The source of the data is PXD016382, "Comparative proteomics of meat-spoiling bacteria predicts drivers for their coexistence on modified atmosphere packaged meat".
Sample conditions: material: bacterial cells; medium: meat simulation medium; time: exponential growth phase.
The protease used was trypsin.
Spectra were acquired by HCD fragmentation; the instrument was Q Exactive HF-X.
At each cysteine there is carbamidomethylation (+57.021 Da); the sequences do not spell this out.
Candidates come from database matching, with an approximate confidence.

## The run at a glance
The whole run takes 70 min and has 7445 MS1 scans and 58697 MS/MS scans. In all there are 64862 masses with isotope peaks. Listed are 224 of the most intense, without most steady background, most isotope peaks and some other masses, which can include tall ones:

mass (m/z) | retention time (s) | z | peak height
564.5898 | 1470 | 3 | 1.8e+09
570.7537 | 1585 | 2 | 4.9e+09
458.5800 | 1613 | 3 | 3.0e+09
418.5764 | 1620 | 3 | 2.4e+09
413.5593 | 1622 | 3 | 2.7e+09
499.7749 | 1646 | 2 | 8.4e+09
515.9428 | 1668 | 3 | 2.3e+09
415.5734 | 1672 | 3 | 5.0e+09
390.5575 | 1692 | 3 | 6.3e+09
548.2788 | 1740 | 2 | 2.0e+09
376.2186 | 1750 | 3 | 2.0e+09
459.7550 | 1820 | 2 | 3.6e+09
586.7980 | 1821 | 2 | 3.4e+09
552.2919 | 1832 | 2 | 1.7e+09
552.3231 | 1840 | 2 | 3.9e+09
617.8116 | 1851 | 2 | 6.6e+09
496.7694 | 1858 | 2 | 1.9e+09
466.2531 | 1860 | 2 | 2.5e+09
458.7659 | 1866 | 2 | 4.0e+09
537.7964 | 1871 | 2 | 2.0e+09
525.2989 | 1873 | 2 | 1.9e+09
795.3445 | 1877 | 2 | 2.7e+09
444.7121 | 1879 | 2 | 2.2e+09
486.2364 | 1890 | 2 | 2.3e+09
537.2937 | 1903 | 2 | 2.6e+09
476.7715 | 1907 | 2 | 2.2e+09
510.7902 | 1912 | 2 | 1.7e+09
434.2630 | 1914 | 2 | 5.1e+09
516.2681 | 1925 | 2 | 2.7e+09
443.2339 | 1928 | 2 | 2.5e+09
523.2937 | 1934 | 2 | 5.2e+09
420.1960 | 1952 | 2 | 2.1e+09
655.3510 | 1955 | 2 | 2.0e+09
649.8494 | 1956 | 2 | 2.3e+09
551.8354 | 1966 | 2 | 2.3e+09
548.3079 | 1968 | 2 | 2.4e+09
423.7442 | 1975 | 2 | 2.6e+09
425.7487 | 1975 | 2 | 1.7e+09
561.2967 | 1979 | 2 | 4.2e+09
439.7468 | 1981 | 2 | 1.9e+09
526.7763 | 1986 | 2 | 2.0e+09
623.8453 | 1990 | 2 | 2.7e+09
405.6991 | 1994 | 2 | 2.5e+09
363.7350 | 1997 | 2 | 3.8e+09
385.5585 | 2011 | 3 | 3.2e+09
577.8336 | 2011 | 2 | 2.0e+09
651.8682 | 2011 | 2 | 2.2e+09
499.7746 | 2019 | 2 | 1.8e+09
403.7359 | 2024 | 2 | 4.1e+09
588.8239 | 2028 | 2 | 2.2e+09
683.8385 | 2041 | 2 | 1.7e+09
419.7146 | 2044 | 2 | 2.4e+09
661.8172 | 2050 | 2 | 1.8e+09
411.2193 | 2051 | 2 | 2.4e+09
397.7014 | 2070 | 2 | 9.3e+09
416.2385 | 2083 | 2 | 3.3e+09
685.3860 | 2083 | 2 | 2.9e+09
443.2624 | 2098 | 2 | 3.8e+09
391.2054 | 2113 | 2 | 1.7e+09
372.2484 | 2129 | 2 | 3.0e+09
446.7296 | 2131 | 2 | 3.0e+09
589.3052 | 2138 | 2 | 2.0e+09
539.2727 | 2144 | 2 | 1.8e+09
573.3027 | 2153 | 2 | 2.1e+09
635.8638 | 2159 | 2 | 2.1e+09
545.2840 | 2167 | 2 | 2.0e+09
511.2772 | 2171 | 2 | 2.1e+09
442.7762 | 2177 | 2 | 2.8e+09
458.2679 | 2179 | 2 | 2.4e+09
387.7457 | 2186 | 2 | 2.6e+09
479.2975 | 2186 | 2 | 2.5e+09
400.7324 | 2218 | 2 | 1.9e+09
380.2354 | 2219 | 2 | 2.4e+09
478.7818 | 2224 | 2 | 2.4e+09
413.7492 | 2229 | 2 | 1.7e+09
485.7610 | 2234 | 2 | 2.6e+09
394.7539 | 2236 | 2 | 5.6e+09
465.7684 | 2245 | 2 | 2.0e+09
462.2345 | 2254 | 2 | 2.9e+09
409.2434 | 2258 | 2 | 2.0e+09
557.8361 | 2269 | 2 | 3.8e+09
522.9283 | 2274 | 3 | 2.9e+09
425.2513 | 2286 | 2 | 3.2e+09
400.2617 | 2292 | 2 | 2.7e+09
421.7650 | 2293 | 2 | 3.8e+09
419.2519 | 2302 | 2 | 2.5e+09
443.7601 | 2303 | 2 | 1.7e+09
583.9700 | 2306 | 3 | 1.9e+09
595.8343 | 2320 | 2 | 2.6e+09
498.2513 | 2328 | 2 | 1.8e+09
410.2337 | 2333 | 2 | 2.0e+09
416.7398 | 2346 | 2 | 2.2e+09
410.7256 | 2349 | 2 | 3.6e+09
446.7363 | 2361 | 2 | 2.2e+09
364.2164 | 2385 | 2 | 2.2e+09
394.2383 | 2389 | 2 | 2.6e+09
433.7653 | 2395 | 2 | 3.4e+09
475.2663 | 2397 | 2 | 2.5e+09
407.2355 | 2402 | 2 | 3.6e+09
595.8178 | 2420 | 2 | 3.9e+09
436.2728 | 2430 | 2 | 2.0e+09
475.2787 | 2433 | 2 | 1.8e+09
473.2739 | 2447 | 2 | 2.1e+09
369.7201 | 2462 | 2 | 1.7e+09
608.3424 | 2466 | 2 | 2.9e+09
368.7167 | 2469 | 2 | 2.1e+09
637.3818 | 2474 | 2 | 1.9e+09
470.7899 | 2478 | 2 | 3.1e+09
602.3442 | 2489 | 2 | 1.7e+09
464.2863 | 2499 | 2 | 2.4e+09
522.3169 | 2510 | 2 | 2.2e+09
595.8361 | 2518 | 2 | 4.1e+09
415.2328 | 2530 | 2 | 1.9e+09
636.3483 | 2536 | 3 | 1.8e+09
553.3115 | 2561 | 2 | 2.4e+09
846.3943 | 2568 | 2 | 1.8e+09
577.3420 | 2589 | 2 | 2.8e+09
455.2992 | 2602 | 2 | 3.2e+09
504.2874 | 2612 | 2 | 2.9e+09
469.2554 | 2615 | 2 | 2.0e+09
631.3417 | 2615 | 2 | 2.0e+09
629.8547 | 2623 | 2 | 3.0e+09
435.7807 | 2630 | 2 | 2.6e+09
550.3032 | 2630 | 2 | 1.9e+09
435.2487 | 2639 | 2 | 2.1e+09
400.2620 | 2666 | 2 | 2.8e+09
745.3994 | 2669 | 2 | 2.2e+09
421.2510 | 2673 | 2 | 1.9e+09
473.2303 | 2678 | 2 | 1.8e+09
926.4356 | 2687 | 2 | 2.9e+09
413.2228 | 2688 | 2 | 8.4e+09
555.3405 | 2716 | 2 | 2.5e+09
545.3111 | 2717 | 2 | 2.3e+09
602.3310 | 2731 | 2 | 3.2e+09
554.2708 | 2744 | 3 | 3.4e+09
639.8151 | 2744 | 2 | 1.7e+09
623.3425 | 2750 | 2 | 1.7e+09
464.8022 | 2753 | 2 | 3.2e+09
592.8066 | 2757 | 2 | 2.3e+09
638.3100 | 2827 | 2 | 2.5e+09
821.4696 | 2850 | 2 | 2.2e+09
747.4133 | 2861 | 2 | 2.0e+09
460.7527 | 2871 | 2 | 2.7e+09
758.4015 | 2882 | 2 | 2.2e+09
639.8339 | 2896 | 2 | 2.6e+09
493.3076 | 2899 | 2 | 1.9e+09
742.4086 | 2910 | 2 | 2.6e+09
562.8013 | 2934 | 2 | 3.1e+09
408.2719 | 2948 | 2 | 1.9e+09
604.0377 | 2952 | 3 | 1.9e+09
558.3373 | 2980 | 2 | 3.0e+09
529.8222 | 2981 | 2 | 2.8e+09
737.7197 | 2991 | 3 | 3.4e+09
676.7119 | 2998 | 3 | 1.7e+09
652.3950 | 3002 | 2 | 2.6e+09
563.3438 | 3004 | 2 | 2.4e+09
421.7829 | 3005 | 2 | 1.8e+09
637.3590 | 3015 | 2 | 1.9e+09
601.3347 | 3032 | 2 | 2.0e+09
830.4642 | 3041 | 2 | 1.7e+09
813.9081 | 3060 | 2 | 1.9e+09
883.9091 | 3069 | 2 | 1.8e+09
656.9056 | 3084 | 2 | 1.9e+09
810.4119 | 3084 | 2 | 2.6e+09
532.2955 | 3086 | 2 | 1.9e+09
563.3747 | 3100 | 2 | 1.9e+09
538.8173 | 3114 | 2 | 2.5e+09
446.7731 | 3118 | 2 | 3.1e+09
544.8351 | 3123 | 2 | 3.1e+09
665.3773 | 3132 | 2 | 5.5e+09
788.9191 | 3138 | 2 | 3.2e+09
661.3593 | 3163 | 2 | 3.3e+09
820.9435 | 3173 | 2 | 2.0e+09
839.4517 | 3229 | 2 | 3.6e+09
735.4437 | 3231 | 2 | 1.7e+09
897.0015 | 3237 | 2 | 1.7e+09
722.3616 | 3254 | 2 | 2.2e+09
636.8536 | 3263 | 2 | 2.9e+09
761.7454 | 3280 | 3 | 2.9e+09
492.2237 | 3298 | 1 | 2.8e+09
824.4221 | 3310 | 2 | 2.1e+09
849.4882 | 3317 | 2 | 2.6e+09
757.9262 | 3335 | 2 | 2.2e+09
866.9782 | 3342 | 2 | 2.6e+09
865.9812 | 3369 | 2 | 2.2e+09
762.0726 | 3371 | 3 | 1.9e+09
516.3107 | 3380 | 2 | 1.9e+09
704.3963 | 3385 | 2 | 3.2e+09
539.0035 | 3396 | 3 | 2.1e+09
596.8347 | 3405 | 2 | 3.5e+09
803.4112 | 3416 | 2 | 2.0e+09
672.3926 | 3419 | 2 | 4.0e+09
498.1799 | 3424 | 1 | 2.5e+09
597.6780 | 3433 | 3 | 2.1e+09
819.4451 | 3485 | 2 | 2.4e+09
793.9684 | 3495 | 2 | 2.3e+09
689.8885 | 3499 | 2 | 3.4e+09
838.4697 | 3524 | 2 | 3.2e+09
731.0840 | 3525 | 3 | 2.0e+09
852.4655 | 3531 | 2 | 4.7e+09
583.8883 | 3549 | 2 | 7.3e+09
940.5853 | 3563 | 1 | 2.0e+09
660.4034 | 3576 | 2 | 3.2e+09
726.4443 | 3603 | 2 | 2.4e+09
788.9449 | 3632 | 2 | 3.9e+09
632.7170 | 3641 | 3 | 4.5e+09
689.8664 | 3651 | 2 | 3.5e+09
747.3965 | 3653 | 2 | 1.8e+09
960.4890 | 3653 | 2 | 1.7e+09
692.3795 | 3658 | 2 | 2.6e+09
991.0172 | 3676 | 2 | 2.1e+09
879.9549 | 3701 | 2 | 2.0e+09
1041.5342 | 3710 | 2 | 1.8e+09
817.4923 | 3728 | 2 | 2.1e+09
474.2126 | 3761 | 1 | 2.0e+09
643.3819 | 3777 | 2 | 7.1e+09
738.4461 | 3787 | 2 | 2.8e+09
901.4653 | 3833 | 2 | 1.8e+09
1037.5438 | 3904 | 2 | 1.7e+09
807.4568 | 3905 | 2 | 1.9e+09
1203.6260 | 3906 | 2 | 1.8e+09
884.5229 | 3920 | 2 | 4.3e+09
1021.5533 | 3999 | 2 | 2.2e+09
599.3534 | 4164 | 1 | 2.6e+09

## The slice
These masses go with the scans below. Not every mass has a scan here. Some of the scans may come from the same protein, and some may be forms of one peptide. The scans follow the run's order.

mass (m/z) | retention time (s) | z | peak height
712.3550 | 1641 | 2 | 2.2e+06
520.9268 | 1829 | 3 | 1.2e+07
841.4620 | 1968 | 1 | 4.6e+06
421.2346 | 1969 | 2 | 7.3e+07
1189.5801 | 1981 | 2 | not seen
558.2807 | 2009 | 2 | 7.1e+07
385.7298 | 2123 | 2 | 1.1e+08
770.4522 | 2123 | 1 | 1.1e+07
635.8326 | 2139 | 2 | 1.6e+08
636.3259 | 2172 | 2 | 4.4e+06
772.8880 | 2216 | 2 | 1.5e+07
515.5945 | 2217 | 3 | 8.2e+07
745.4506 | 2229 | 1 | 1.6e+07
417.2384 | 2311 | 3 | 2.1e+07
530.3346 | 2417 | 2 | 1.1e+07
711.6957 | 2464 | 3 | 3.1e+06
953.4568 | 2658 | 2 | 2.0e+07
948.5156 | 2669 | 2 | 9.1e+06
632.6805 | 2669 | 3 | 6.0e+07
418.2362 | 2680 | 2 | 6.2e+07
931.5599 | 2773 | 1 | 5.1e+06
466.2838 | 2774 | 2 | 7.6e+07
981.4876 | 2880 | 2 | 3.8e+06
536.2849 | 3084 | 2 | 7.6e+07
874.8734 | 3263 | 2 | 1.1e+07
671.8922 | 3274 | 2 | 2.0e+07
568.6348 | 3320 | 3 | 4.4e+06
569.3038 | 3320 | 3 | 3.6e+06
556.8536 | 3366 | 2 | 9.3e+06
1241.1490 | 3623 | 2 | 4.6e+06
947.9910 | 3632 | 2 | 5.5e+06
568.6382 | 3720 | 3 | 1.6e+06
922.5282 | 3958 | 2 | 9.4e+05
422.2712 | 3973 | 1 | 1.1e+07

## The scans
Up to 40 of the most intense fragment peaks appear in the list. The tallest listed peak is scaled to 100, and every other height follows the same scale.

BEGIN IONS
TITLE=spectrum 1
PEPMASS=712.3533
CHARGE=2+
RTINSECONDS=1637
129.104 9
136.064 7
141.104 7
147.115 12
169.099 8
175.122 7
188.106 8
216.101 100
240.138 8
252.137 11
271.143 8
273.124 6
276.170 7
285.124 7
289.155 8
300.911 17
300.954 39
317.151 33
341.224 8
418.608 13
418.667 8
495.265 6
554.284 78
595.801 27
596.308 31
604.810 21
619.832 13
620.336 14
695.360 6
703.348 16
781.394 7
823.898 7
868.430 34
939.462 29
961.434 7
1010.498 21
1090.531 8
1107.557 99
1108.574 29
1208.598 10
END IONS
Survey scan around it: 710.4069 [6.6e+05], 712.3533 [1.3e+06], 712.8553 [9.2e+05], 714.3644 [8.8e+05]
Shortlist:
1. TNTPAASNATANYK (confidence 0.99)
Protein: Peptidoglycan hydrolase (BTBSAS_20194, A0A2X0QIA0)
Assignments: 129.104 [y1-H2O+], 141.104 [PA-CO internal], 147.115 [y1+], 169.099 [PA internal], 188.106 [a2+], 216.101 [b2+], 240.138 [PAA internal], 273.124 [ASN internal], 289.155 [a3+], 317.151 [b3+], 495.265 [y4+], 554.284 [y11++], 595.801 [y12-H2O++], 596.308 [y5+], 604.810 [y12++], 703.348 [parent-H2O++], 781.394 [y7+], 868.430 [y8+], 939.462 [y9+], 1010.498 [y10+], 1090.531 [y11-NH3+], 1107.557 [y11+], 1208.598 [y12+]

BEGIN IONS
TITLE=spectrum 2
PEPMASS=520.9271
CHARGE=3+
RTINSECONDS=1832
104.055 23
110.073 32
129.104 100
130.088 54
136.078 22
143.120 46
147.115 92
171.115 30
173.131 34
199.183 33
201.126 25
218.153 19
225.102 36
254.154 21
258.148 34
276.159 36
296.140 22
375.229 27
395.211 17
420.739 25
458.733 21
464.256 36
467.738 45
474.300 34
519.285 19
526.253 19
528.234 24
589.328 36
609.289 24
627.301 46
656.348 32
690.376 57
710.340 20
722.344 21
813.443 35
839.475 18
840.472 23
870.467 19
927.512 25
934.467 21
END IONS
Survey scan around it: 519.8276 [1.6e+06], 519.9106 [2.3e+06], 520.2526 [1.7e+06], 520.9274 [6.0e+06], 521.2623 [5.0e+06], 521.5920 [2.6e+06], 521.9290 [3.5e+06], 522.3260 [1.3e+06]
Shortlist:
1. VASHMTPM[Oxidation]TDVVEK (confidence 0.99)
Protein: Putative D-methionine-binding lipoprotein MetQ (BTBSAS_10049, A0A1D2LW49)
Assignments: 104.055 [imm(M)], 110.073 [imm(H)], 129.104 [y1-H2O+], 130.088 [y1-NH3+], 143.120 [a2+], 147.115 [y1+], 171.115 [b2+], 225.102 [SH internal], 258.148 [b3+], 276.159 [y2+], 296.140 [ASH internal], 375.229 [y3+], 395.211 [b4+], 458.733 [y8-H2O++], 467.738 [y8++], 474.300 [y4+], 526.253 [b5+], 589.328 [y5+], 609.289 [b6-H2O+], 627.301 [b6+], 690.376 [y6+], 722.344 [y13-H2O++], 870.467 [y8-CH4SO+], 934.467 [y8+]

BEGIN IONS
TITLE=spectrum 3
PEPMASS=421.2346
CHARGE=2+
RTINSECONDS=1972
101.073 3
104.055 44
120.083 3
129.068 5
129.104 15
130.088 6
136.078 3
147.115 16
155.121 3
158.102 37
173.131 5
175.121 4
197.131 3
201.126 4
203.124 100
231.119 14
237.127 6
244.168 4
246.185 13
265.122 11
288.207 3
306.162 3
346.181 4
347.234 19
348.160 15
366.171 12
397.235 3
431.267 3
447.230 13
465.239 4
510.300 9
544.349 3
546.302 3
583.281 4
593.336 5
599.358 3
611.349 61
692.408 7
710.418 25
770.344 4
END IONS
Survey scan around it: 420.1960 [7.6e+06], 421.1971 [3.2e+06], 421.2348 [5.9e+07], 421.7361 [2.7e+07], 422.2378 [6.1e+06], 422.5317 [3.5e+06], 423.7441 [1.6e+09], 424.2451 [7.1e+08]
Shortlist:
1. MVTYTVK (confidence 0.99)
Protein: Peptidoglycan hydrolase (BTBSAS_20194, A0A2X0QIA0)
Assignments: 104.055 [imm(M)], 129.104 [y1-H2O+], 130.088 [y1-NH3+], 136.078 [imm(Y)], 147.115 [y1+], 173.131 [VT-CO internal], 201.126 [VT internal], 203.124 [a2+], 231.119 [b2+], 237.127 [TY-CO internal], 246.185 [y2+], 265.122 [TY internal], 347.234 [y3+], 348.160 [TYT-H2O internal], 366.171 [TYT internal], 465.239 [VTYT internal], 510.300 [y4+], 593.336 [y5-H2O+], 611.349 [y5+], 692.408 [y6-H2O+], 710.418 [y6+]

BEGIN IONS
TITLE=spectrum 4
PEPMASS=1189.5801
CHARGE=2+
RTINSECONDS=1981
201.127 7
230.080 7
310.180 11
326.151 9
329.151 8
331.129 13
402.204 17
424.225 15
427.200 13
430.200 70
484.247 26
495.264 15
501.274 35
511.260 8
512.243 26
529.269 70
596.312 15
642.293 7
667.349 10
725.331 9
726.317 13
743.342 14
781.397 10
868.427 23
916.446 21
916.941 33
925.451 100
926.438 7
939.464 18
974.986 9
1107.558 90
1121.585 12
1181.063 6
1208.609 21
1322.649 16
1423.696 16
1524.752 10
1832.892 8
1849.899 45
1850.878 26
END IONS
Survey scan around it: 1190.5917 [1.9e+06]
Relative to scan 1, this peptide measures about 954.45 Da heavier. The peaks in common include scan 1's y4+, y5+, y7+, y8+, y9+, y11+ and y12+.
Shortlist:
1. VTDNVPNNTTNTPAASNATANYK (confidence 0.99)
Protein: Peptidoglycan hydrolase (BTBSAS_20194, A0A2X0QIA0)
Assignments: 201.127 [b2+], 230.080 [DN internal], 310.180 [y2+], 326.151 [PNN internal], 329.151 [DNV internal], 331.129 [TDN internal], 402.204 [a4+], 424.225 [y3+], 427.200 [PNNT internal], 430.200 [b4+], 495.264 [y4+], 501.274 [a5+], 511.260 [b5-H2O+], 512.243 [b5-NH3+], 529.269 [b5+], 596.312 [y5+], 642.293 [PNNTTN internal], 667.349 [y6+], 781.397 [y7+], 868.427 [y8+], 916.446 [y18-H2O++], 916.941 [y18-NH3++], 925.451 [y18++], 939.464 [y9+], 974.986 [y19++], 1107.558 [y11+], 1181.063 [parent-NH3++], 1208.609 [y12+], 1322.649 [y13+], 1423.696 [y14+], 1524.752 [y15+], 1849.899 [y18+]

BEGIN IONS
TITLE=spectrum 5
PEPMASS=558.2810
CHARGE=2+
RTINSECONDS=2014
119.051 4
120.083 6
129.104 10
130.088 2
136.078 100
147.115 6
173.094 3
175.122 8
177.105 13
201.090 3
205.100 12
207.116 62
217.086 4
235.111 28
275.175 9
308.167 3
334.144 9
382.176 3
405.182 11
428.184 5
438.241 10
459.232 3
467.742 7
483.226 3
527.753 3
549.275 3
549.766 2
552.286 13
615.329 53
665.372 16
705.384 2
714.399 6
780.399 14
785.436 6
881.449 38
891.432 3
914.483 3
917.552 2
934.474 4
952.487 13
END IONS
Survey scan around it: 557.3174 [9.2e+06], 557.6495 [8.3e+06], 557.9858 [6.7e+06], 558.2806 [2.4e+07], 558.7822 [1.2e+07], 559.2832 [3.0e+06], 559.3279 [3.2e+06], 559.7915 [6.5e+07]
Shortlist:
1. YATDINYGAK (confidence 0.99)
Protein: Peptidoglycan hydrolase (BTBSAS_20194, A0A2X0QIA0)
Assignments: 129.104 [y1-H2O+], 130.088 [y1-NH3+], 136.078 [imm(Y)], 147.115 [y1+], 173.094 [AT internal], 207.116 [a2+], 217.086 [TD internal], 235.111 [b2+], 275.175 [y3+], 308.167 [a3+], 438.241 [y4+], 467.742 [y9-H2O++], 549.275 [parent-H2O++], 549.766 [parent-NH3++], 552.286 [y5+], 665.372 [y6+], 780.399 [y7+], 881.449 [y8+], 934.474 [y9-H2O+], 952.487 [y9+]

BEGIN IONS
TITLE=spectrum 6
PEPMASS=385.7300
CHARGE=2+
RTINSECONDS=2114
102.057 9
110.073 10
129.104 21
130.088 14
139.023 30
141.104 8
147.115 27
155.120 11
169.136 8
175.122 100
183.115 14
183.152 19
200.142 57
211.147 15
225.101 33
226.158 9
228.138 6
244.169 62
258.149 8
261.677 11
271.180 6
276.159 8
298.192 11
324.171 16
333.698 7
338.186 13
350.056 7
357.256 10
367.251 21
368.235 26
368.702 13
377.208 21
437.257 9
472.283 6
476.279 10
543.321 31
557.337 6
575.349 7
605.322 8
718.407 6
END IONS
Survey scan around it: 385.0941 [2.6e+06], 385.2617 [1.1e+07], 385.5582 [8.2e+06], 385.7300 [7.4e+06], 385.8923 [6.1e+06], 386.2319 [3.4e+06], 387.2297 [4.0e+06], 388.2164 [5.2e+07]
Shortlist:
1. NIADIPK (confidence 0.99)
Protein: Putative D-methionine-binding lipoprotein MetQ (BTBSAS_10049, A0A1D2LW49)
Assignments: 129.104 [y1-H2O+], 130.088 [y1-NH3+], 147.115 [y1+], 200.142 [a2+], 226.158 [y2-H2O+], 228.138 [b2+], 244.169 [y2+], 271.180 [a3+], 357.256 [y3+], 472.283 [y4+], 543.321 [y5+]
Further peaks fit a co-eluting peptide: VSHLIEVTEK/3 at m/z 385.56, with 276.159 [y2+], 324.171 [b3+], 377.208 [y3+], 437.257 [b4+], 476.279 [y4+], 605.322 [y5+], 718.407 [y6+]

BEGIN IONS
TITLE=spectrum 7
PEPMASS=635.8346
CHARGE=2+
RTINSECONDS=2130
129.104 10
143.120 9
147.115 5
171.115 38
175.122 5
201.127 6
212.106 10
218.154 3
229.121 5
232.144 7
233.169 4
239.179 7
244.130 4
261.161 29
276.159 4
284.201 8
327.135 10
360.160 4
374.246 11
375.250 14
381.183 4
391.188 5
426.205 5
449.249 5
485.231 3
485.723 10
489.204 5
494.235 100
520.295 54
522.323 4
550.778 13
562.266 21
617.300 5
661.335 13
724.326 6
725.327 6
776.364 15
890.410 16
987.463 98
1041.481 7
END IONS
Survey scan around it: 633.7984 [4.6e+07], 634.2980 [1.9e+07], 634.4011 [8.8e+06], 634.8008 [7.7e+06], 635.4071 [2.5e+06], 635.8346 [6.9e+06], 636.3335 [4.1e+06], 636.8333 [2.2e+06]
Shortlist:
1. VAIPNDVSNEGR (confidence 0.99)
Protein: Putative D-methionine-binding lipoprotein MetQ (BTBSAS_10049, A0A1D2LW49)
Assignments: 143.120 [a2+], 171.115 [b2+], 175.122 [y1+], 212.106 [PN internal], 232.144 [y2+], 284.201 [b3+], 327.135 [PND internal], 426.205 [PNDV internal], 485.231 [y9-H2O++], 485.723 [y9-NH3++], 494.235 [y9++], 550.778 [y10++], 562.266 [y5+], 661.335 [y6+], 776.364 [y7+], 890.410 [y8+], 987.463 [y9+]

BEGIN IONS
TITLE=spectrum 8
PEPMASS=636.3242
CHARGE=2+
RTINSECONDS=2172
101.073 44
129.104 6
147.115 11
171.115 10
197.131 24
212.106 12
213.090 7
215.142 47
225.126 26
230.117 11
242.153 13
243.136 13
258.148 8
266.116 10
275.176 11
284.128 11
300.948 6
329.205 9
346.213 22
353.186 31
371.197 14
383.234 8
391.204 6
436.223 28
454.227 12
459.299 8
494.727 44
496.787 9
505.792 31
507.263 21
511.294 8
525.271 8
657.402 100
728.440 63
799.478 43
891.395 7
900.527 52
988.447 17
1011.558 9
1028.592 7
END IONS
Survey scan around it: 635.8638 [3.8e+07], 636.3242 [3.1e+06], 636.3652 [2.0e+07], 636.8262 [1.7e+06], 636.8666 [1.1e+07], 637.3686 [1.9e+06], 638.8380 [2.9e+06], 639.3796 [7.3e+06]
Shortlist:
1. VAIPN[Deamidated]DVSNEGR (confidence 0.15)
2. VAIPNDVSN[Deamidated]EGR (confidence 0.15)
The peaks do not settle the modification site.
Protein: Putative D-methionine-binding lipoprotein MetQ (BTBSAS_10049, A0A1D2LW49), if the peptide is right
Assignments under the best match: 171.115 [b2+], 494.727 [y9++], 891.395 [y8+], 988.447 [y9+]

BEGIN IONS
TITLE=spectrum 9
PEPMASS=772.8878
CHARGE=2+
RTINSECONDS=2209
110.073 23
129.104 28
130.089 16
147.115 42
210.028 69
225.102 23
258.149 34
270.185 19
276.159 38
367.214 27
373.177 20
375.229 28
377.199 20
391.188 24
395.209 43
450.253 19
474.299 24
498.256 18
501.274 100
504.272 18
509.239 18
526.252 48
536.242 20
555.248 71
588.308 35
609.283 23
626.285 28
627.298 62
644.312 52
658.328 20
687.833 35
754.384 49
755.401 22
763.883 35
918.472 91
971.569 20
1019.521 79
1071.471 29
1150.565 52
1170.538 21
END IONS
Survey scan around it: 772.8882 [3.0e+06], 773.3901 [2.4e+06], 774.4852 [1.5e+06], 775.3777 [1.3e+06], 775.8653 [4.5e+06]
Against scan 2, the neutral mass is about 16.00 Da lighter. Shared peaks include that scan's b3+, b4+, b5+, b6+, y1+, y2+, y3+ and y4+. Moved by the same mass: scan 2's y8+ to 918.472.
Shortlist:
1. VASHMTPMTDVVEK (confidence 0.99)
Protein: Putative D-methionine-binding lipoprotein MetQ (BTBSAS_10049, A0A1D2LW49)
Assignments: 110.073 [imm(H)], 129.104 [y1-H2O+], 130.089 [y1-NH3+], 147.115 [y1+], 225.102 [SH internal], 258.149 [b3+], 276.159 [y2+], 367.214 [a4+], 375.229 [y3+], 377.199 [b4-H2O+], 395.209 [b4+], 474.299 [y4+], 498.256 [a5+], 526.252 [b5+], 536.242 [b10++], 627.298 [b6+], 644.312 [y11++], 687.833 [y12++], 763.883 [parent-H2O++], 918.472 [y8+], 1019.521 [y9+], 1071.471 [b10+], 1150.565 [y10+], 1170.538 [b11+]

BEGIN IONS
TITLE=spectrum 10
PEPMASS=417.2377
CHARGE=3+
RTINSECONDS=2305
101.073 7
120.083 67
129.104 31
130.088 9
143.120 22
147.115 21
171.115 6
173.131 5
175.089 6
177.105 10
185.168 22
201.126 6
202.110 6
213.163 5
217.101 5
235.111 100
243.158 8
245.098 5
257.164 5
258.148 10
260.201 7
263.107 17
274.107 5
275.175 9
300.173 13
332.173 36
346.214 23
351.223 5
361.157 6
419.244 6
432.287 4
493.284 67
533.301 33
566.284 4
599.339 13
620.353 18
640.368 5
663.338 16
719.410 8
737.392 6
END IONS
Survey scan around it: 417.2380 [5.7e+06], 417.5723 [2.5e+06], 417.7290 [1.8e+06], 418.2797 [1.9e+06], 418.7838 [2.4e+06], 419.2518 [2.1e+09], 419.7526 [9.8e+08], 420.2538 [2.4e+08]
Shortlist:
1. LKDGVGFN[Deamidated]GTIK (confidence 0.40)
Protein: Putative D-methionine-binding lipoprotein MetQ (BTBSAS_10049, A0A1D2LW49), if the peptide is right
Assignments: 120.083 [imm(F)], 130.088 [y1-NH3+], 147.115 [y1+], 201.126 [y4-NH3++], 258.148 [y5-H2O++], 260.201 [y2+], 332.173 [y6-NH3++], 533.301 [y5+], 663.338 [y6-NH3+], 737.392 [y7+]

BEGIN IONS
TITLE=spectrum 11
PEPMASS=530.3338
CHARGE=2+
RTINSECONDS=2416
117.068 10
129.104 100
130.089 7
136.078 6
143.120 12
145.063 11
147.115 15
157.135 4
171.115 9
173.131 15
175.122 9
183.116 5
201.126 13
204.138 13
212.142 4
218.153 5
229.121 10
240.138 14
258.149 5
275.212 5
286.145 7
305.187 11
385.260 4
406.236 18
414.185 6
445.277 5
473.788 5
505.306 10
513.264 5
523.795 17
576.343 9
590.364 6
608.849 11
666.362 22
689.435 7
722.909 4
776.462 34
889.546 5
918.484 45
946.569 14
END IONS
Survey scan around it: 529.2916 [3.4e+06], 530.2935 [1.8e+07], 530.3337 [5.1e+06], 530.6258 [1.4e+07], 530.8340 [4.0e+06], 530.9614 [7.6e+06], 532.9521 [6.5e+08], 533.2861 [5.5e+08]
Shortlist:
1. LGISVDSLKK (confidence 0.99)
Protein: Peptidoglycan hydrolase (BTBSAS_20194, A0A2X0QIA0)
Assignments: 129.104 [y1-H2O+], 130.089 [y1-NH3+], 143.120 [a2+], 147.115 [y1+], 171.115 [b2+], 275.212 [y2+], 445.277 [y8++], 473.788 [y9++], 590.364 [y5+], 689.435 [y6+], 776.462 [y7+], 889.546 [y8+], 946.569 [y9+]
Further peaks fit a co-eluting peptide: GSLDGIKPNMAVTTGK/3 at m/z 530.29, with 145.063 [b2+], 204.138 [y2+], 258.149 [b3+], 305.187 [y3+], 406.236 [y4+], 505.306 [y5+], 576.343 [y6+], 918.484 [y9+]

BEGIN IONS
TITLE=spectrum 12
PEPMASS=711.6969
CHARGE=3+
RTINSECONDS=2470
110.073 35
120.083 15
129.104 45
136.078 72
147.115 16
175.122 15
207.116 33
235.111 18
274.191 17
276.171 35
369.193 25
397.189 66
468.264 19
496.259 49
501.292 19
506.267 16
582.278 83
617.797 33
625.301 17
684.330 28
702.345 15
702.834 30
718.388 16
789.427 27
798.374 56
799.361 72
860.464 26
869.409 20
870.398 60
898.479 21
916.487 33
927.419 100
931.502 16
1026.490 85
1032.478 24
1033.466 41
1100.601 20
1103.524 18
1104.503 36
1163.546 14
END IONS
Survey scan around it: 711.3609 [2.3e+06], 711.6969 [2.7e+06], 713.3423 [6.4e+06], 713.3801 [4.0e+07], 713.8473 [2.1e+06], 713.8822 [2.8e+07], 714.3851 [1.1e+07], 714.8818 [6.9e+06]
Shortlist:
1. VKQGDTLSSIAYAN[Deamidated]GTTYDK (confidence 0.85)
Protein: Peptidoglycan hydrolase (BTBSAS_20194, A0A2X0QIA0)
Assignments: 129.104 [y1-H2O+], 136.078 [imm(Y)], 147.115 [y1+], 684.330 [y6+], 799.361 [y7+], 870.398 [y8+], 898.479 [b9-H2O+], 916.487 [b9+], 1033.466 [y9+], 1100.601 [b11+], 1104.503 [y10+]

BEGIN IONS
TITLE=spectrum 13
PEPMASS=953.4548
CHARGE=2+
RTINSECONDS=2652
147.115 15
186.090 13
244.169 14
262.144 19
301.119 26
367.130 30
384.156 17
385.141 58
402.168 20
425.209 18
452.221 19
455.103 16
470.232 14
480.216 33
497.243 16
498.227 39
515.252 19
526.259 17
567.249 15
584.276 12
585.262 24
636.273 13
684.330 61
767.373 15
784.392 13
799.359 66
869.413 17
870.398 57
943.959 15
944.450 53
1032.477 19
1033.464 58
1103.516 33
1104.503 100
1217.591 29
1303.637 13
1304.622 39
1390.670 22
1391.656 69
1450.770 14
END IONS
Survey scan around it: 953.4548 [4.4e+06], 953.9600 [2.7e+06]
Relative to scan 12, this peptide measures about 227.17 Da lighter. Shared peaks include that scan's y1+, y6+, y7+, y8+, y9+ and y10+.
Shortlist:
1. QGDTLSSIAYAN[Deamidated]GTTYDK (confidence 0.99)
Protein: Peptidoglycan hydrolase (BTBSAS_20194, A0A2X0QIA0)
Assignments: 147.115 [y1+], 186.090 [b2+], 262.144 [y2+], 301.119 [b3+], 384.156 [b4-H2O+], 385.141 [b4-NH3+], 402.168 [b4+], 425.209 [y3+], 497.243 [b5-H2O+], 498.227 [b5-NH3+], 515.252 [b5+], 526.259 [y4+], 584.276 [b6-H2O+], 585.262 [b6-NH3+], 684.330 [y6+], 784.392 [b8-H2O+], 799.359 [y7+], 870.398 [y8+], 944.450 [parent-H2O++], 1033.464 [y9+], 1104.503 [y10+], 1217.591 [y11+], 1304.622 [y12+], 1391.656 [y13+]

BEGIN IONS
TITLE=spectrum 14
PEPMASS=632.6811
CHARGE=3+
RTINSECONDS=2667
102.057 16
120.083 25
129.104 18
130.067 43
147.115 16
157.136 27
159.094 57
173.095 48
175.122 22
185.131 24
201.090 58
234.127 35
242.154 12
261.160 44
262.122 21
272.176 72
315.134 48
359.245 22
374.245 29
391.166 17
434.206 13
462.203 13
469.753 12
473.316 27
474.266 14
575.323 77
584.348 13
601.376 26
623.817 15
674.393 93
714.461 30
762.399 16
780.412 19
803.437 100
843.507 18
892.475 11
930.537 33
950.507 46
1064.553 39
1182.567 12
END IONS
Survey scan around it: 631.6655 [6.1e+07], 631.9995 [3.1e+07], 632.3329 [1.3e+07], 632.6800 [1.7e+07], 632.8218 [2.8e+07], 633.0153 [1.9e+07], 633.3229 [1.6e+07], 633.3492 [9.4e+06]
Shortlist:
1. IAAQHGTTWSELQVINK (confidence 0.99)
Protein: Peptidoglycan hydrolase (BTBSAS_20194, A0A2X0QIA0)
Assignments: 102.057 [imm(E)], 129.104 [y1-H2O+], 147.115 [y1+], 157.136 [a2+], 159.094 [imm(W)], 185.131 [b2+], 261.160 [y2+], 374.245 [y3+], 473.316 [y4+], 584.348 [y5-NH3+], 601.376 [y5+], 714.461 [y6+], 762.399 [b8-H2O+], 780.412 [b8+], 843.507 [y7+], 930.537 [y8+], 1182.567 [b11+]
Further peaks fit a co-eluting peptide: AENFEVTDAIR/2 at m/z 632.82, with 175.122 [y1+], 201.090 [b2+], 315.134 [b3+], 359.245 [y3+], 462.203 [b4+], 575.323 [y5+], 674.393 [y6+], 803.437 [y7+], 950.507 [y8+], 1064.553 [y9+]

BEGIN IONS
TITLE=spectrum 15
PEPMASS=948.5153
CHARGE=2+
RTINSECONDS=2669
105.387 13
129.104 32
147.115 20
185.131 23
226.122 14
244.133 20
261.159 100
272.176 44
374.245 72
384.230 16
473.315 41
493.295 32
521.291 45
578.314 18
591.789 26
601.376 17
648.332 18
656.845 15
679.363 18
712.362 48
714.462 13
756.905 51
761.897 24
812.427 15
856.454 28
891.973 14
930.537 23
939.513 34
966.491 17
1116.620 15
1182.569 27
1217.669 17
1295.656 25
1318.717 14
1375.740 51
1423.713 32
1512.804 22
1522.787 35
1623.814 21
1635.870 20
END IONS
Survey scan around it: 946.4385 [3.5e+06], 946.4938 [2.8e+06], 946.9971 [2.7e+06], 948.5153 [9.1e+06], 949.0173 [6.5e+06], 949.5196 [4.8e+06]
Same neutral mass as scan 14, at another charge and at about the same time. Recurring here: that scan's b11+, y1+, y2+, y3+, y4+, y5+, y6+ and y8+.
Shortlist:
1. IAAQHGTTWSELQVINK (confidence 0.99)
Protein: Peptidoglycan hydrolase (BTBSAS_20194, A0A2X0QIA0)
Assignments: 129.104 [y1-H2O+], 147.115 [y1+], 185.131 [b2+], 244.133 [y2-NH3+], 261.159 [y2+], 374.245 [y3+], 384.230 [b4+], 473.315 [y4+], 493.295 [a5+], 521.291 [b5+], 578.314 [b6+], 591.789 [b11++], 601.376 [y5+], 648.332 [b12++], 679.363 [b7+], 712.362 [b13++], 714.462 [y6+], 756.905 [y13++], 761.897 [b14++], 812.427 [y14-NH3++], 856.454 [y15++], 891.973 [y16++], 930.537 [y8+], 939.513 [parent-H2O++], 966.491 [b9+], 1116.620 [y9+], 1182.569 [b11+], 1217.669 [y10+], 1295.656 [b12+], 1318.717 [y11+], 1375.740 [y12+], 1423.713 [b13+], 1512.804 [y13+], 1522.787 [b14+], 1635.870 [b15+]

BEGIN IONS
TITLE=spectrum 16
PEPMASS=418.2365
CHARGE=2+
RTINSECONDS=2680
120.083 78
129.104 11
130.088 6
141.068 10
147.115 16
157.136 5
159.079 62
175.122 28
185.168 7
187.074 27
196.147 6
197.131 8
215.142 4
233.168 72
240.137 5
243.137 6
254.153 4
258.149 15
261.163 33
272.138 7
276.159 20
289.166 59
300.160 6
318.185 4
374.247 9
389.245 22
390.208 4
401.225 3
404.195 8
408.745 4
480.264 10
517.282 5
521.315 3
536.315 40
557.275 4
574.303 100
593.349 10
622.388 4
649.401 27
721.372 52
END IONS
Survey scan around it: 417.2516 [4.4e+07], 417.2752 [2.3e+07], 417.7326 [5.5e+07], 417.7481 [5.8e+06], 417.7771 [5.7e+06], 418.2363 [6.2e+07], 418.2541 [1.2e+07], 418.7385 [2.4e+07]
Shortlist:
1. DALFLEK (confidence 0.99)
Protein: Putative D-methionine-binding lipoprotein MetQ (BTBSAS_10049, A0A1D2LW49)
Assignments: 120.083 [imm(F)], 129.104 [y1-H2O+], 130.088 [y1-NH3+], 147.115 [y1+], 159.079 [a2+], 187.074 [b2+], 258.149 [y2-H2O+], 276.159 [y2+], 300.160 [b3+], 374.247 [LFL internal], 389.245 [y3+], 390.208 [FLE internal], 536.315 [y4+], 649.401 [y5+]

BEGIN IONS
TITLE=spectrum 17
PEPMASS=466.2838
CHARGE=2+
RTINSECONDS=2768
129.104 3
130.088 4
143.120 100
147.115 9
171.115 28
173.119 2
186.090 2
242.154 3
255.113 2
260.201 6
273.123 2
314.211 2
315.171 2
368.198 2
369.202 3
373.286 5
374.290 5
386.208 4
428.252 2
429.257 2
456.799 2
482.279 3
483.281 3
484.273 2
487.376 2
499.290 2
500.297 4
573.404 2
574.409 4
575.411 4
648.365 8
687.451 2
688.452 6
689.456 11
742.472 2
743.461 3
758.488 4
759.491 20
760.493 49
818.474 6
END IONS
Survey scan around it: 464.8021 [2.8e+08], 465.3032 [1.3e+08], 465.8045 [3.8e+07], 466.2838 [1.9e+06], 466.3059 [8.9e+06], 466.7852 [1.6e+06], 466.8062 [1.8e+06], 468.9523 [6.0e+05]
Compared with scan 11, the neutral mass is about 128.10 Da lighter. Recurring here: scan 11's b2+ and y1+. Shifted by that mass: scan 11's y7+ to 648.365 (y6+ here), y9+ to 818.474 (y8+ here).
Shortlist:
1. LGISVDSLK (confidence 0.98)
Protein: Peptidoglycan hydrolase (BTBSAS_20194, A0A2X0QIA0)
Assignments: 129.104 [y1-H2O+], 130.088 [y1-NH3+], 143.120 [a2+], 147.115 [y1+], 171.115 [b2+], 260.201 [y2+], 648.365 [y6+], 818.474 [y8+]

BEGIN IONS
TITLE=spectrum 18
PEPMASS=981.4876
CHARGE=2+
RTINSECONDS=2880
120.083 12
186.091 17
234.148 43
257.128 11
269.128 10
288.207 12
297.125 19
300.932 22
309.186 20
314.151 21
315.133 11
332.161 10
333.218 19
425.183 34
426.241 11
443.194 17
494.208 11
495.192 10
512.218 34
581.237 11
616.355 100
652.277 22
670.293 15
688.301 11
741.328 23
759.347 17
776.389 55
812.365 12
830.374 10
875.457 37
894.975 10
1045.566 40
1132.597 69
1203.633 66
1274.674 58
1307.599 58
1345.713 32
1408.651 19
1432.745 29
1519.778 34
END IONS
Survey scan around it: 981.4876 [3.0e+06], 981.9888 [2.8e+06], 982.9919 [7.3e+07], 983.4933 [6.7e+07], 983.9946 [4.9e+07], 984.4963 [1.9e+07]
Shortlist:
1. EGAGQSSAAASGIVCPWVSK (confidence 0.99)
Protein: D-amino acid oxidase (dadA, A0A2X0QJ37)
Assignments: 186.091 [GQ internal], 234.148 [y2+], 257.128 [AGQ internal], 297.125 [b4-H2O+], 314.151 [GAGQ internal], 315.133 [b4+], 333.218 [y3+], 425.183 [b5-H2O+], 443.194 [b5+], 512.218 [b6-H2O+], 616.355 [y5+], 670.293 [b8-H2O+], 688.301 [b8+], 741.328 [b9-H2O+], 776.389 [y6+], 812.365 [b10-H2O+], 830.374 [b10+], 875.457 [y7+], 1045.566 [y9+], 1132.597 [y10+], 1203.633 [y11+], 1274.674 [y12+], 1345.713 [y13+], 1432.745 [y14+], 1519.778 [y15+]

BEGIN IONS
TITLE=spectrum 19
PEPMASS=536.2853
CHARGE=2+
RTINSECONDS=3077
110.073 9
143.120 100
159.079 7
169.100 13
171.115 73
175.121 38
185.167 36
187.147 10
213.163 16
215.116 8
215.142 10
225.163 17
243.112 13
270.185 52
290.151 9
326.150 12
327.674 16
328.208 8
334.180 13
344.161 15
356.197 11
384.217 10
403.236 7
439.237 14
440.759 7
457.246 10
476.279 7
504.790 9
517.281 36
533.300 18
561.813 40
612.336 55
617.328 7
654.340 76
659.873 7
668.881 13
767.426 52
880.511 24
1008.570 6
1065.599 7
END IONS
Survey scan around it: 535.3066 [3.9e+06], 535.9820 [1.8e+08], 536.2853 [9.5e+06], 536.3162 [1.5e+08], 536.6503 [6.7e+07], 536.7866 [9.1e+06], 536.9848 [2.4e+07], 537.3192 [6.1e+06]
Shortlist:
1. EHSATLVPAF (confidence 0.60)
Protein: Putative D-methionine-binding lipoprotein MetQ (BTBSAS_10049, A0A1D2LW49), if the peptide is right
Assignments: 110.073 [imm(H)], 326.150 [a3+], 334.180 [y3+]

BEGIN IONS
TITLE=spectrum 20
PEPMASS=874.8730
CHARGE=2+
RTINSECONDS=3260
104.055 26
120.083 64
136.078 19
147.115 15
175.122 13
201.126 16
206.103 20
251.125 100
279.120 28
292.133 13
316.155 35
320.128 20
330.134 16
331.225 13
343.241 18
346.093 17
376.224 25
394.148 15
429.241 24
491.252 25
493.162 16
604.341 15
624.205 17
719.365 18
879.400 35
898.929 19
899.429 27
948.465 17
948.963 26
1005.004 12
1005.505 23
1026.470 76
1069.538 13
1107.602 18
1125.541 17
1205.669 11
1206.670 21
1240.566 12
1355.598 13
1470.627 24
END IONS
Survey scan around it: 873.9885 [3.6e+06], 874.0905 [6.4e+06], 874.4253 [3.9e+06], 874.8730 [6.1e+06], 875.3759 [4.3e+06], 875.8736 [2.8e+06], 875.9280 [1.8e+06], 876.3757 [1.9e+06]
Shortlist:
1. MFDDDVFCDIDTQK (confidence 0.99)
Protein: D-amino acid oxidase (dadA, A0A2X0QJ37)
Assignments: 104.055 [imm(M)], 120.083 [imm(F)], 147.115 [y1+], 251.125 [a2+], 279.120 [b2+], 330.134 [DDV internal], 346.093 [DDD internal], 376.224 [y3+], 394.148 [b3+], 491.252 [y4+], 493.162 [FDDD internal], 604.341 [y5+], 624.205 [b5+], 719.365 [y6+], 879.400 [y7+], 1026.470 [y8+], 1125.541 [y9+], 1240.566 [y10+], 1355.598 [y11+], 1470.627 [y12+]
Further peaks fit a co-eluting peptide: SIDLIVSNTGYIQPVK/2 at m/z 873.99, with 201.126 [b2+], 316.155 [b3+], 343.241 [y3+], 429.241 [b4+], 1205.669 [y11+]

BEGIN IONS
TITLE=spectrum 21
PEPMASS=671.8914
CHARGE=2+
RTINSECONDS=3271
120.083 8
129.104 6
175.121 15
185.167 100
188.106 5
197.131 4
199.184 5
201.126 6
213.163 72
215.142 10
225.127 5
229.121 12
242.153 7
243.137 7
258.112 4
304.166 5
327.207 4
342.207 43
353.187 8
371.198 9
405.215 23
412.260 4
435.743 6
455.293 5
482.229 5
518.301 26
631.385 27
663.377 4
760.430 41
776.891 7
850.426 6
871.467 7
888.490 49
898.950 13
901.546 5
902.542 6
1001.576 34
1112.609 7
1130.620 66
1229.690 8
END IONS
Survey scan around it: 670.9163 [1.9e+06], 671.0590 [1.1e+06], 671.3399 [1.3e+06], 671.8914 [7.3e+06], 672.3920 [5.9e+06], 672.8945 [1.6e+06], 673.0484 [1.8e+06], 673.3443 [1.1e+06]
Shortlist:
1. IVELQEIITER (confidence 0.99)
Protein: D-amino acid oxidase (dadA, A0A2X0QJ37)
Assignments: 175.121 [y1+], 185.167 [a2+], 197.131 [IT-H2O internal], 201.126 [VE-CO internal], 213.163 [b2+], 215.142 [IT internal], 225.127 [EL-H2O internal], 229.121 [VE internal], 242.153 [LQ internal], 243.137 [EL internal], 258.112 [QE internal], 304.166 [y2+], 342.207 [b3+], 353.187 [ELQ-H2O internal], 371.198 [ELQ internal], 405.215 [y3+], 435.743 [y7-H2O++], 455.293 [b4+], 518.301 [y4+], 631.385 [y5+], 663.377 [parent-NH3++], 760.430 [y6+], 871.467 [y7-NH3+], 888.490 [y7+], 1001.576 [y8+], 1112.609 [y9-H2O+], 1130.620 [y9+], 1229.690 [y10+]

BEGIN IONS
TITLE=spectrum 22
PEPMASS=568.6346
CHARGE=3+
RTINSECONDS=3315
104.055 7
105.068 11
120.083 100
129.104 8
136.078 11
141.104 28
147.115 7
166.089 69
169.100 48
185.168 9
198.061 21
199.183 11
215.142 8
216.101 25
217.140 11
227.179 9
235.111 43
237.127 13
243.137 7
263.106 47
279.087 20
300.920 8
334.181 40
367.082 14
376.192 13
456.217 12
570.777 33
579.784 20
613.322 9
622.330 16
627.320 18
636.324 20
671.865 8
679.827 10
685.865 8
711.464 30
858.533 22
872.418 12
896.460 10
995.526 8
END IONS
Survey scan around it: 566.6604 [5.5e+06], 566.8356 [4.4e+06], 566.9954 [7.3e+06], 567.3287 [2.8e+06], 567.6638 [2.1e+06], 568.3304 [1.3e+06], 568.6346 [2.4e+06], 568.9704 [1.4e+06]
Shortlist:
1. DFLEKEHSATLVPAF (confidence 0.99)
Protein: Putative D-methionine-binding lipoprotein MetQ (BTBSAS_10049, A0A1D2LW49)
Assignments: 120.083 [imm(F)], 141.104 [PA-CO internal], 166.089 [y1+], 169.100 [PA internal], 215.142 [TL internal], 235.111 [a2+], 237.127 [y2+], 243.137 [LE internal], 263.106 [b2+], 334.181 [y3+], 376.192 [b3+], 570.777 [b10-H2O++], 579.784 [b10++], 627.320 [b11-H2O++], 636.324 [b11++], 685.865 [b12++]

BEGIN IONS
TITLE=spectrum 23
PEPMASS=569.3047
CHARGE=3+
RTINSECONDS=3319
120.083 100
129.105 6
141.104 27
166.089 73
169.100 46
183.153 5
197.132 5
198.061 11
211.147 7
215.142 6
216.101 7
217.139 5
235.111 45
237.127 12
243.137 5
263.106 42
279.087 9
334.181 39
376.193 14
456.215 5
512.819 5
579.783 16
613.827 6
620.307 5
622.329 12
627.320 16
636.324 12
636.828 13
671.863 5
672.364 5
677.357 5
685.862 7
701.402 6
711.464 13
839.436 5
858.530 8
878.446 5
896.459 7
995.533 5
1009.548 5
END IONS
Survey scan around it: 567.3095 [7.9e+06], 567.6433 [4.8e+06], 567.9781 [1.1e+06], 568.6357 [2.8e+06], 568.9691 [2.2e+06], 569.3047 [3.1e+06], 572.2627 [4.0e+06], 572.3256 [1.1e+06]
Shortlist:
1. DFLEKEHSATLVPAF isolated at M+2 (confidence 0.99)
Protein: Putative D-methionine-binding lipoprotein MetQ (BTBSAS_10049, A0A1D2LW49)
Assignments: 120.083 [imm(F)], 141.104 [PA-CO internal], 166.089 [y1+], 169.100 [PA internal], 197.132 [VP internal], 215.142 [TL internal], 235.111 [a2+], 237.127 [y2+], 243.137 [LE internal], 263.106 [b2+], 334.181 [y3+], 376.193 [b3+], 579.783 [b10++], 627.320 [b11-H2O++], 636.324 [b11++], 636.828 [b11++ M+1], 685.862 [b12++]

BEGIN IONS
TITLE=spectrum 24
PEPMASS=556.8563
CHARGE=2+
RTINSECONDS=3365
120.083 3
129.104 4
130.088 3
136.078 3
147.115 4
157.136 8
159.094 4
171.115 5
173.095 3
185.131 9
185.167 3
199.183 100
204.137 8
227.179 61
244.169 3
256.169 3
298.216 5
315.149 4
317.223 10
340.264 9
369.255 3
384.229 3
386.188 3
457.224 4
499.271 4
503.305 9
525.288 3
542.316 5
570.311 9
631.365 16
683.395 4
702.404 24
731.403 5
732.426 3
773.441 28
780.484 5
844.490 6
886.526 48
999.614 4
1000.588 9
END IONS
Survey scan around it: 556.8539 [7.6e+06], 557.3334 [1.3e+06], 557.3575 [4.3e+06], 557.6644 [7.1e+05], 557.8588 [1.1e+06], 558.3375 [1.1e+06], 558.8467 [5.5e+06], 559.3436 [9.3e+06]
Shortlist:
1. IILAAGAWLGK (confidence 0.90)
Protein: D-amino acid oxidase (dadA, A0A2X0QJ37)
Assignments: 129.104 [y1-H2O+], 130.088 [y1-NH3+], 147.115 [y1+], 157.136 [LA-CO internal], 159.094 [imm(W)], 171.115 [LG internal], 185.131 [LA internal], 199.183 [a2+], 204.137 [y2+], 227.179 [b2+], 256.169 [LAA internal], 298.216 [ILA internal], 315.149 [GAW internal], 317.223 [y3+], 340.264 [b3+], 369.255 [ILAA internal], 386.188 [AGAW internal], 503.305 [y4+], 631.365 [y6+], 702.404 [y7+], 773.441 [y8+], 886.526 [y9+], 999.614 [y10+]

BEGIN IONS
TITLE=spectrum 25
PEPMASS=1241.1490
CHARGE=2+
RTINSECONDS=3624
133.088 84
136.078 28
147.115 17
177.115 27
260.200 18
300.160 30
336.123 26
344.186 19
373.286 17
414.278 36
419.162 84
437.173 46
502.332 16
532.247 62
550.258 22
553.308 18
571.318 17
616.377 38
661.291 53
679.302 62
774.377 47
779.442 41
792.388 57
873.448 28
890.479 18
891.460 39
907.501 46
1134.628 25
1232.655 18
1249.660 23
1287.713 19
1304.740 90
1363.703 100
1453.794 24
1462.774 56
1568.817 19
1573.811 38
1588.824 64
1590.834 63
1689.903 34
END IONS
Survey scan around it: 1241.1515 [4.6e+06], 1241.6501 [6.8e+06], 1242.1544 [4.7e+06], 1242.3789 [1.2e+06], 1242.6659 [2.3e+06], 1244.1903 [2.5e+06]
Shortlist:
1. DGYTIELVQVNDNIQYNELLK (confidence 0.99)
Protein: Putative D-methionine-binding lipoprotein MetQ (BTBSAS_10049, A0A1D2LW49)
Assignments: 136.078 [imm(Y)], 147.115 [y1+], 260.200 [y2+], 336.123 [b3+], 344.186 [TIE internal], 373.286 [y3+], 419.162 [b4-H2O+], 437.173 [b4+], 502.332 [y4+], 532.247 [b5-H2O+], 550.258 [b5+], 616.377 [y5+], 661.291 [b6-H2O+], 679.302 [b6+], 774.377 [b7-H2O+], 779.442 [y6+], 792.388 [b7+], 873.448 [b8-H2O+], 890.479 [y7-NH3+], 891.460 [b8+], 907.501 [y7+], 1134.628 [y9+], 1249.660 [y10+], 1363.703 [y11+], 1462.774 [y12+], 1573.811 [y13-NH3+], 1590.834 [y13+], 1689.903 [y14+]

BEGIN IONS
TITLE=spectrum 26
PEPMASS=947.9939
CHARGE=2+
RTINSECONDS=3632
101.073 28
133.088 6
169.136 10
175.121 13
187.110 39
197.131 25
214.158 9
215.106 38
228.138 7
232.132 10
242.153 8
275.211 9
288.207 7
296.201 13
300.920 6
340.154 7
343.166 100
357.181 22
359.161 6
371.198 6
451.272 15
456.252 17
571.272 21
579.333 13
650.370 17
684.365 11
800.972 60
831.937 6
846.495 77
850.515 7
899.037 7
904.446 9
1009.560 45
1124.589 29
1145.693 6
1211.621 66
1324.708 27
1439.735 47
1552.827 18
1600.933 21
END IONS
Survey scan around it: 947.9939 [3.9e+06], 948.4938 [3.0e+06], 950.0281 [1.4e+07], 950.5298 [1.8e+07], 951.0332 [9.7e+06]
Shortlist:
1. DVQIDLSDYPVAQYLR (confidence 0.99)
Protein: D-amino acid oxidase (dadA, A0A2X0QJ37)
Assignments: 101.073 [imm(Q)], 169.136 [PV-CO internal], 175.121 [y1+], 187.110 [a2+], 197.131 [PV internal], 214.158 [QI-CO internal], 215.106 [b2+], 228.138 [VQ internal], 242.153 [QI internal], 288.207 [y2+], 343.166 [b3+], 357.181 [QID internal], 451.272 [y3+], 456.252 [b4+], 579.333 [y4+], 650.370 [y5+], 684.365 [b6+], 831.937 [y14-H2O++], 846.495 [y7+], 1009.560 [y8+], 1124.589 [y9+], 1211.621 [y10+], 1324.708 [y11+], 1439.735 [y12+], 1552.827 [y13+]

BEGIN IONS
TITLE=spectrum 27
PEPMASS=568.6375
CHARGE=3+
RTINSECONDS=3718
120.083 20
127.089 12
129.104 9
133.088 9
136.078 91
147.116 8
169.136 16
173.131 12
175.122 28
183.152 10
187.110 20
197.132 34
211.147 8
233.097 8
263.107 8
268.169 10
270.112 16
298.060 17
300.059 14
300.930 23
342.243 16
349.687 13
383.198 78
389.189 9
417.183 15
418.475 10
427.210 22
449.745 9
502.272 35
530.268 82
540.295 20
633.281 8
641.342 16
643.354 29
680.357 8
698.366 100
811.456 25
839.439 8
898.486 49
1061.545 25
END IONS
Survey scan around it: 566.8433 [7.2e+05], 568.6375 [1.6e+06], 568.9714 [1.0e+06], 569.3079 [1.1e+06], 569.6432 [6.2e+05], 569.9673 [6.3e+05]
Shortlist: none found

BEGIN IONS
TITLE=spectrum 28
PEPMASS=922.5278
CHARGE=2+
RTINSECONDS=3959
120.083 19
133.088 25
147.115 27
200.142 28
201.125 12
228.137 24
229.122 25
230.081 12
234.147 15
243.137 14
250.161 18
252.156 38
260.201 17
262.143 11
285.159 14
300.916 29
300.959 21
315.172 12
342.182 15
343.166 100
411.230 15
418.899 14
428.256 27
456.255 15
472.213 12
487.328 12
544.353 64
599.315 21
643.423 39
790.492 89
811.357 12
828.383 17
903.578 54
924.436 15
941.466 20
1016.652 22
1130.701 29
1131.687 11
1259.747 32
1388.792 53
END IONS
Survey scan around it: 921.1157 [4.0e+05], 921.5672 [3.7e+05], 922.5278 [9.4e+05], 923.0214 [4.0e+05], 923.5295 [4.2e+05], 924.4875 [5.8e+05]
Shortlist:
1. IN[Deamidated]NIEENLIFVGQVLK (confidence 0.60)
2. INN[Deamidated]IEENLIFVGQVLK (confidence 0.35)
The peaks do not settle the modification site.
Protein: Peptidoglycan hydrolase (BTBSAS_20194, A0A2X0QIA0)
Assignments under the best match: 120.083 [imm(F)], 147.115 [y1+], 200.142 [NI-CO internal], 201.125 [a2+], 228.137 [NI internal], 229.122 [b2+], 230.081 [N[Deamidated]N internal], 243.137 [IE internal], 260.201 [y2+], 285.159 [VGQ internal], 315.172 [a3+], 343.166 [b3+], 428.256 [a4+], 456.255 [b4+], 472.213 [N[Deamidated]NIE internal], 487.328 [y4+], 544.353 [y5+], 643.423 [y6+], 790.492 [y7+], 811.357 [b7-NH3+], 828.383 [b7+], 903.578 [y8+], 924.436 [b8-NH3+], 941.466 [b8+], 1016.652 [y9+], 1130.701 [y10+], 1259.747 [y11+], 1388.792 [y12+]

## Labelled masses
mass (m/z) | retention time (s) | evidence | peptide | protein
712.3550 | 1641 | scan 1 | TNTPAASNATANYK | Peptidoglycan hydrolase (A0A2X0QIA0)
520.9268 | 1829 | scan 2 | VASHMTPM[Oxidation]TDVVEK | Putative D-methionine-binding lipoprotein MetQ (A0A1D2LW49)
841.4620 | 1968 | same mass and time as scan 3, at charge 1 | MVTYTVK | Peptidoglycan hydrolase (A0A2X0QIA0)
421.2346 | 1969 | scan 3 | MVTYTVK | Peptidoglycan hydrolase (A0A2X0QIA0)
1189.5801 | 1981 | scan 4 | VTDNVPNNTTNTPAASNATANYK | Peptidoglycan hydrolase (A0A2X0QIA0)
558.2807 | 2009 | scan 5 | YATDINYGAK | Peptidoglycan hydrolase (A0A2X0QIA0)
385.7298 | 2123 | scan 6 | NIADIPK | Putative D-methionine-binding lipoprotein MetQ (A0A1D2LW49)
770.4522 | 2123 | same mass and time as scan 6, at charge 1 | NIADIPK | Putative D-methionine-binding lipoprotein MetQ (A0A1D2LW49)
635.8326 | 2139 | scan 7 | VAIPNDVSNEGR | Putative D-methionine-binding lipoprotein MetQ (A0A1D2LW49)
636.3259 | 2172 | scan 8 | VAIPN[Deamidated]DVSNEGR (only a guess) | Putative D-methionine-binding lipoprotein MetQ (A0A1D2LW49), if the peptide is right
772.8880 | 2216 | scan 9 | VASHMTPMTDVVEK | Putative D-methionine-binding lipoprotein MetQ (A0A1D2LW49)
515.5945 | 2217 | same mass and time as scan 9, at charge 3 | VASHMTPMTDVVEK | Putative D-methionine-binding lipoprotein MetQ (A0A1D2LW49)
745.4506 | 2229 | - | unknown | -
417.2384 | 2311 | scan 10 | LKDGVGFN[Deamidated]GTIK (only a guess) | Putative D-methionine-binding lipoprotein MetQ (A0A1D2LW49), if the peptide is right
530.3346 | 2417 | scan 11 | LGISVDSLKK | Peptidoglycan hydrolase (A0A2X0QIA0)
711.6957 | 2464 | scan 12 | VKQGDTLSSIAYAN[Deamidated]GTTYDK | Peptidoglycan hydrolase (A0A2X0QIA0)
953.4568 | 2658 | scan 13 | QGDTLSSIAYAN[Deamidated]GTTYDK | Peptidoglycan hydrolase (A0A2X0QIA0)
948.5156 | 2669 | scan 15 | IAAQHGTTWSELQVINK | Peptidoglycan hydrolase (A0A2X0QIA0)
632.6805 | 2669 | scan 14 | IAAQHGTTWSELQVINK | Peptidoglycan hydrolase (A0A2X0QIA0)
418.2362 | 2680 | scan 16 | DALFLEK | Putative D-methionine-binding lipoprotein MetQ (A0A1D2LW49)
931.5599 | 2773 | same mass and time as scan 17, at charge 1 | LGISVDSLK | Peptidoglycan hydrolase (A0A2X0QIA0)
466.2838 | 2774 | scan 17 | LGISVDSLK | Peptidoglycan hydrolase (A0A2X0QIA0)
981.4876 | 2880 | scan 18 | EGAGQSSAAASGIVCPWVSK | dadA
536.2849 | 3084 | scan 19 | EHSATLVPAF (uncertain) | Putative D-methionine-binding lipoprotein MetQ (A0A1D2LW49), if the peptide is right
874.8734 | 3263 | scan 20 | MFDDDVFCDIDTQK | dadA
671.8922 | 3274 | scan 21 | IVELQEIITER | dadA
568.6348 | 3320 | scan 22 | DFLEKEHSATLVPAF | Putative D-methionine-binding lipoprotein MetQ (A0A1D2LW49)
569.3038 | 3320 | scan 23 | DFLEKEHSATLVPAF isolated at M+2 | Putative D-methionine-binding lipoprotein MetQ (A0A1D2LW49)
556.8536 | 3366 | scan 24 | IILAAGAWLGK | dadA
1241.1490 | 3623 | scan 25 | DGYTIELVQVNDNIQYNELLK | Putative D-methionine-binding lipoprotein MetQ (A0A1D2LW49)
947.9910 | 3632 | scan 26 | DVQIDLSDYPVAQYLR | dadA
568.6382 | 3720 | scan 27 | unknown | -
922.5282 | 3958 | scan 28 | IN[Deamidated]NIEENLIFVGQVLK (site uncertain) | Peptidoglycan hydrolase (A0A2X0QIA0)
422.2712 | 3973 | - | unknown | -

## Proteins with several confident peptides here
- Scans 1, 3, 4, 5, 11, 12, 13, 14, 15, 17 and 28: 10 peptides of Peptidoglycan hydrolase (BTBSAS_20194, A0A2X0QIA0). These scans cover residues 49-74, 256-265, 290-296, 350-392 and 443-459 of its 475 residues.
- Scans 2, 6, 7, 9, 16, 22, 23 and 25: 6 peptides of Putative D-methionine-binding lipoprotein MetQ (BTBSAS_10049, A0A1D2LW49). These scans cover residues 39-52, 60-80, 126-132, 136-147, 218-224 and 260-274 of its 274 residues. Scans 8, 10 and 19 may belong here too.
- Scans 18, 20, 21, 24 and 26: 5 peptides of D-amino acid oxidase (dadA, A0A2X0QJ37). These scans cover residues 33-52, 101-111, 199-223 and 353-368 of its 371 residues.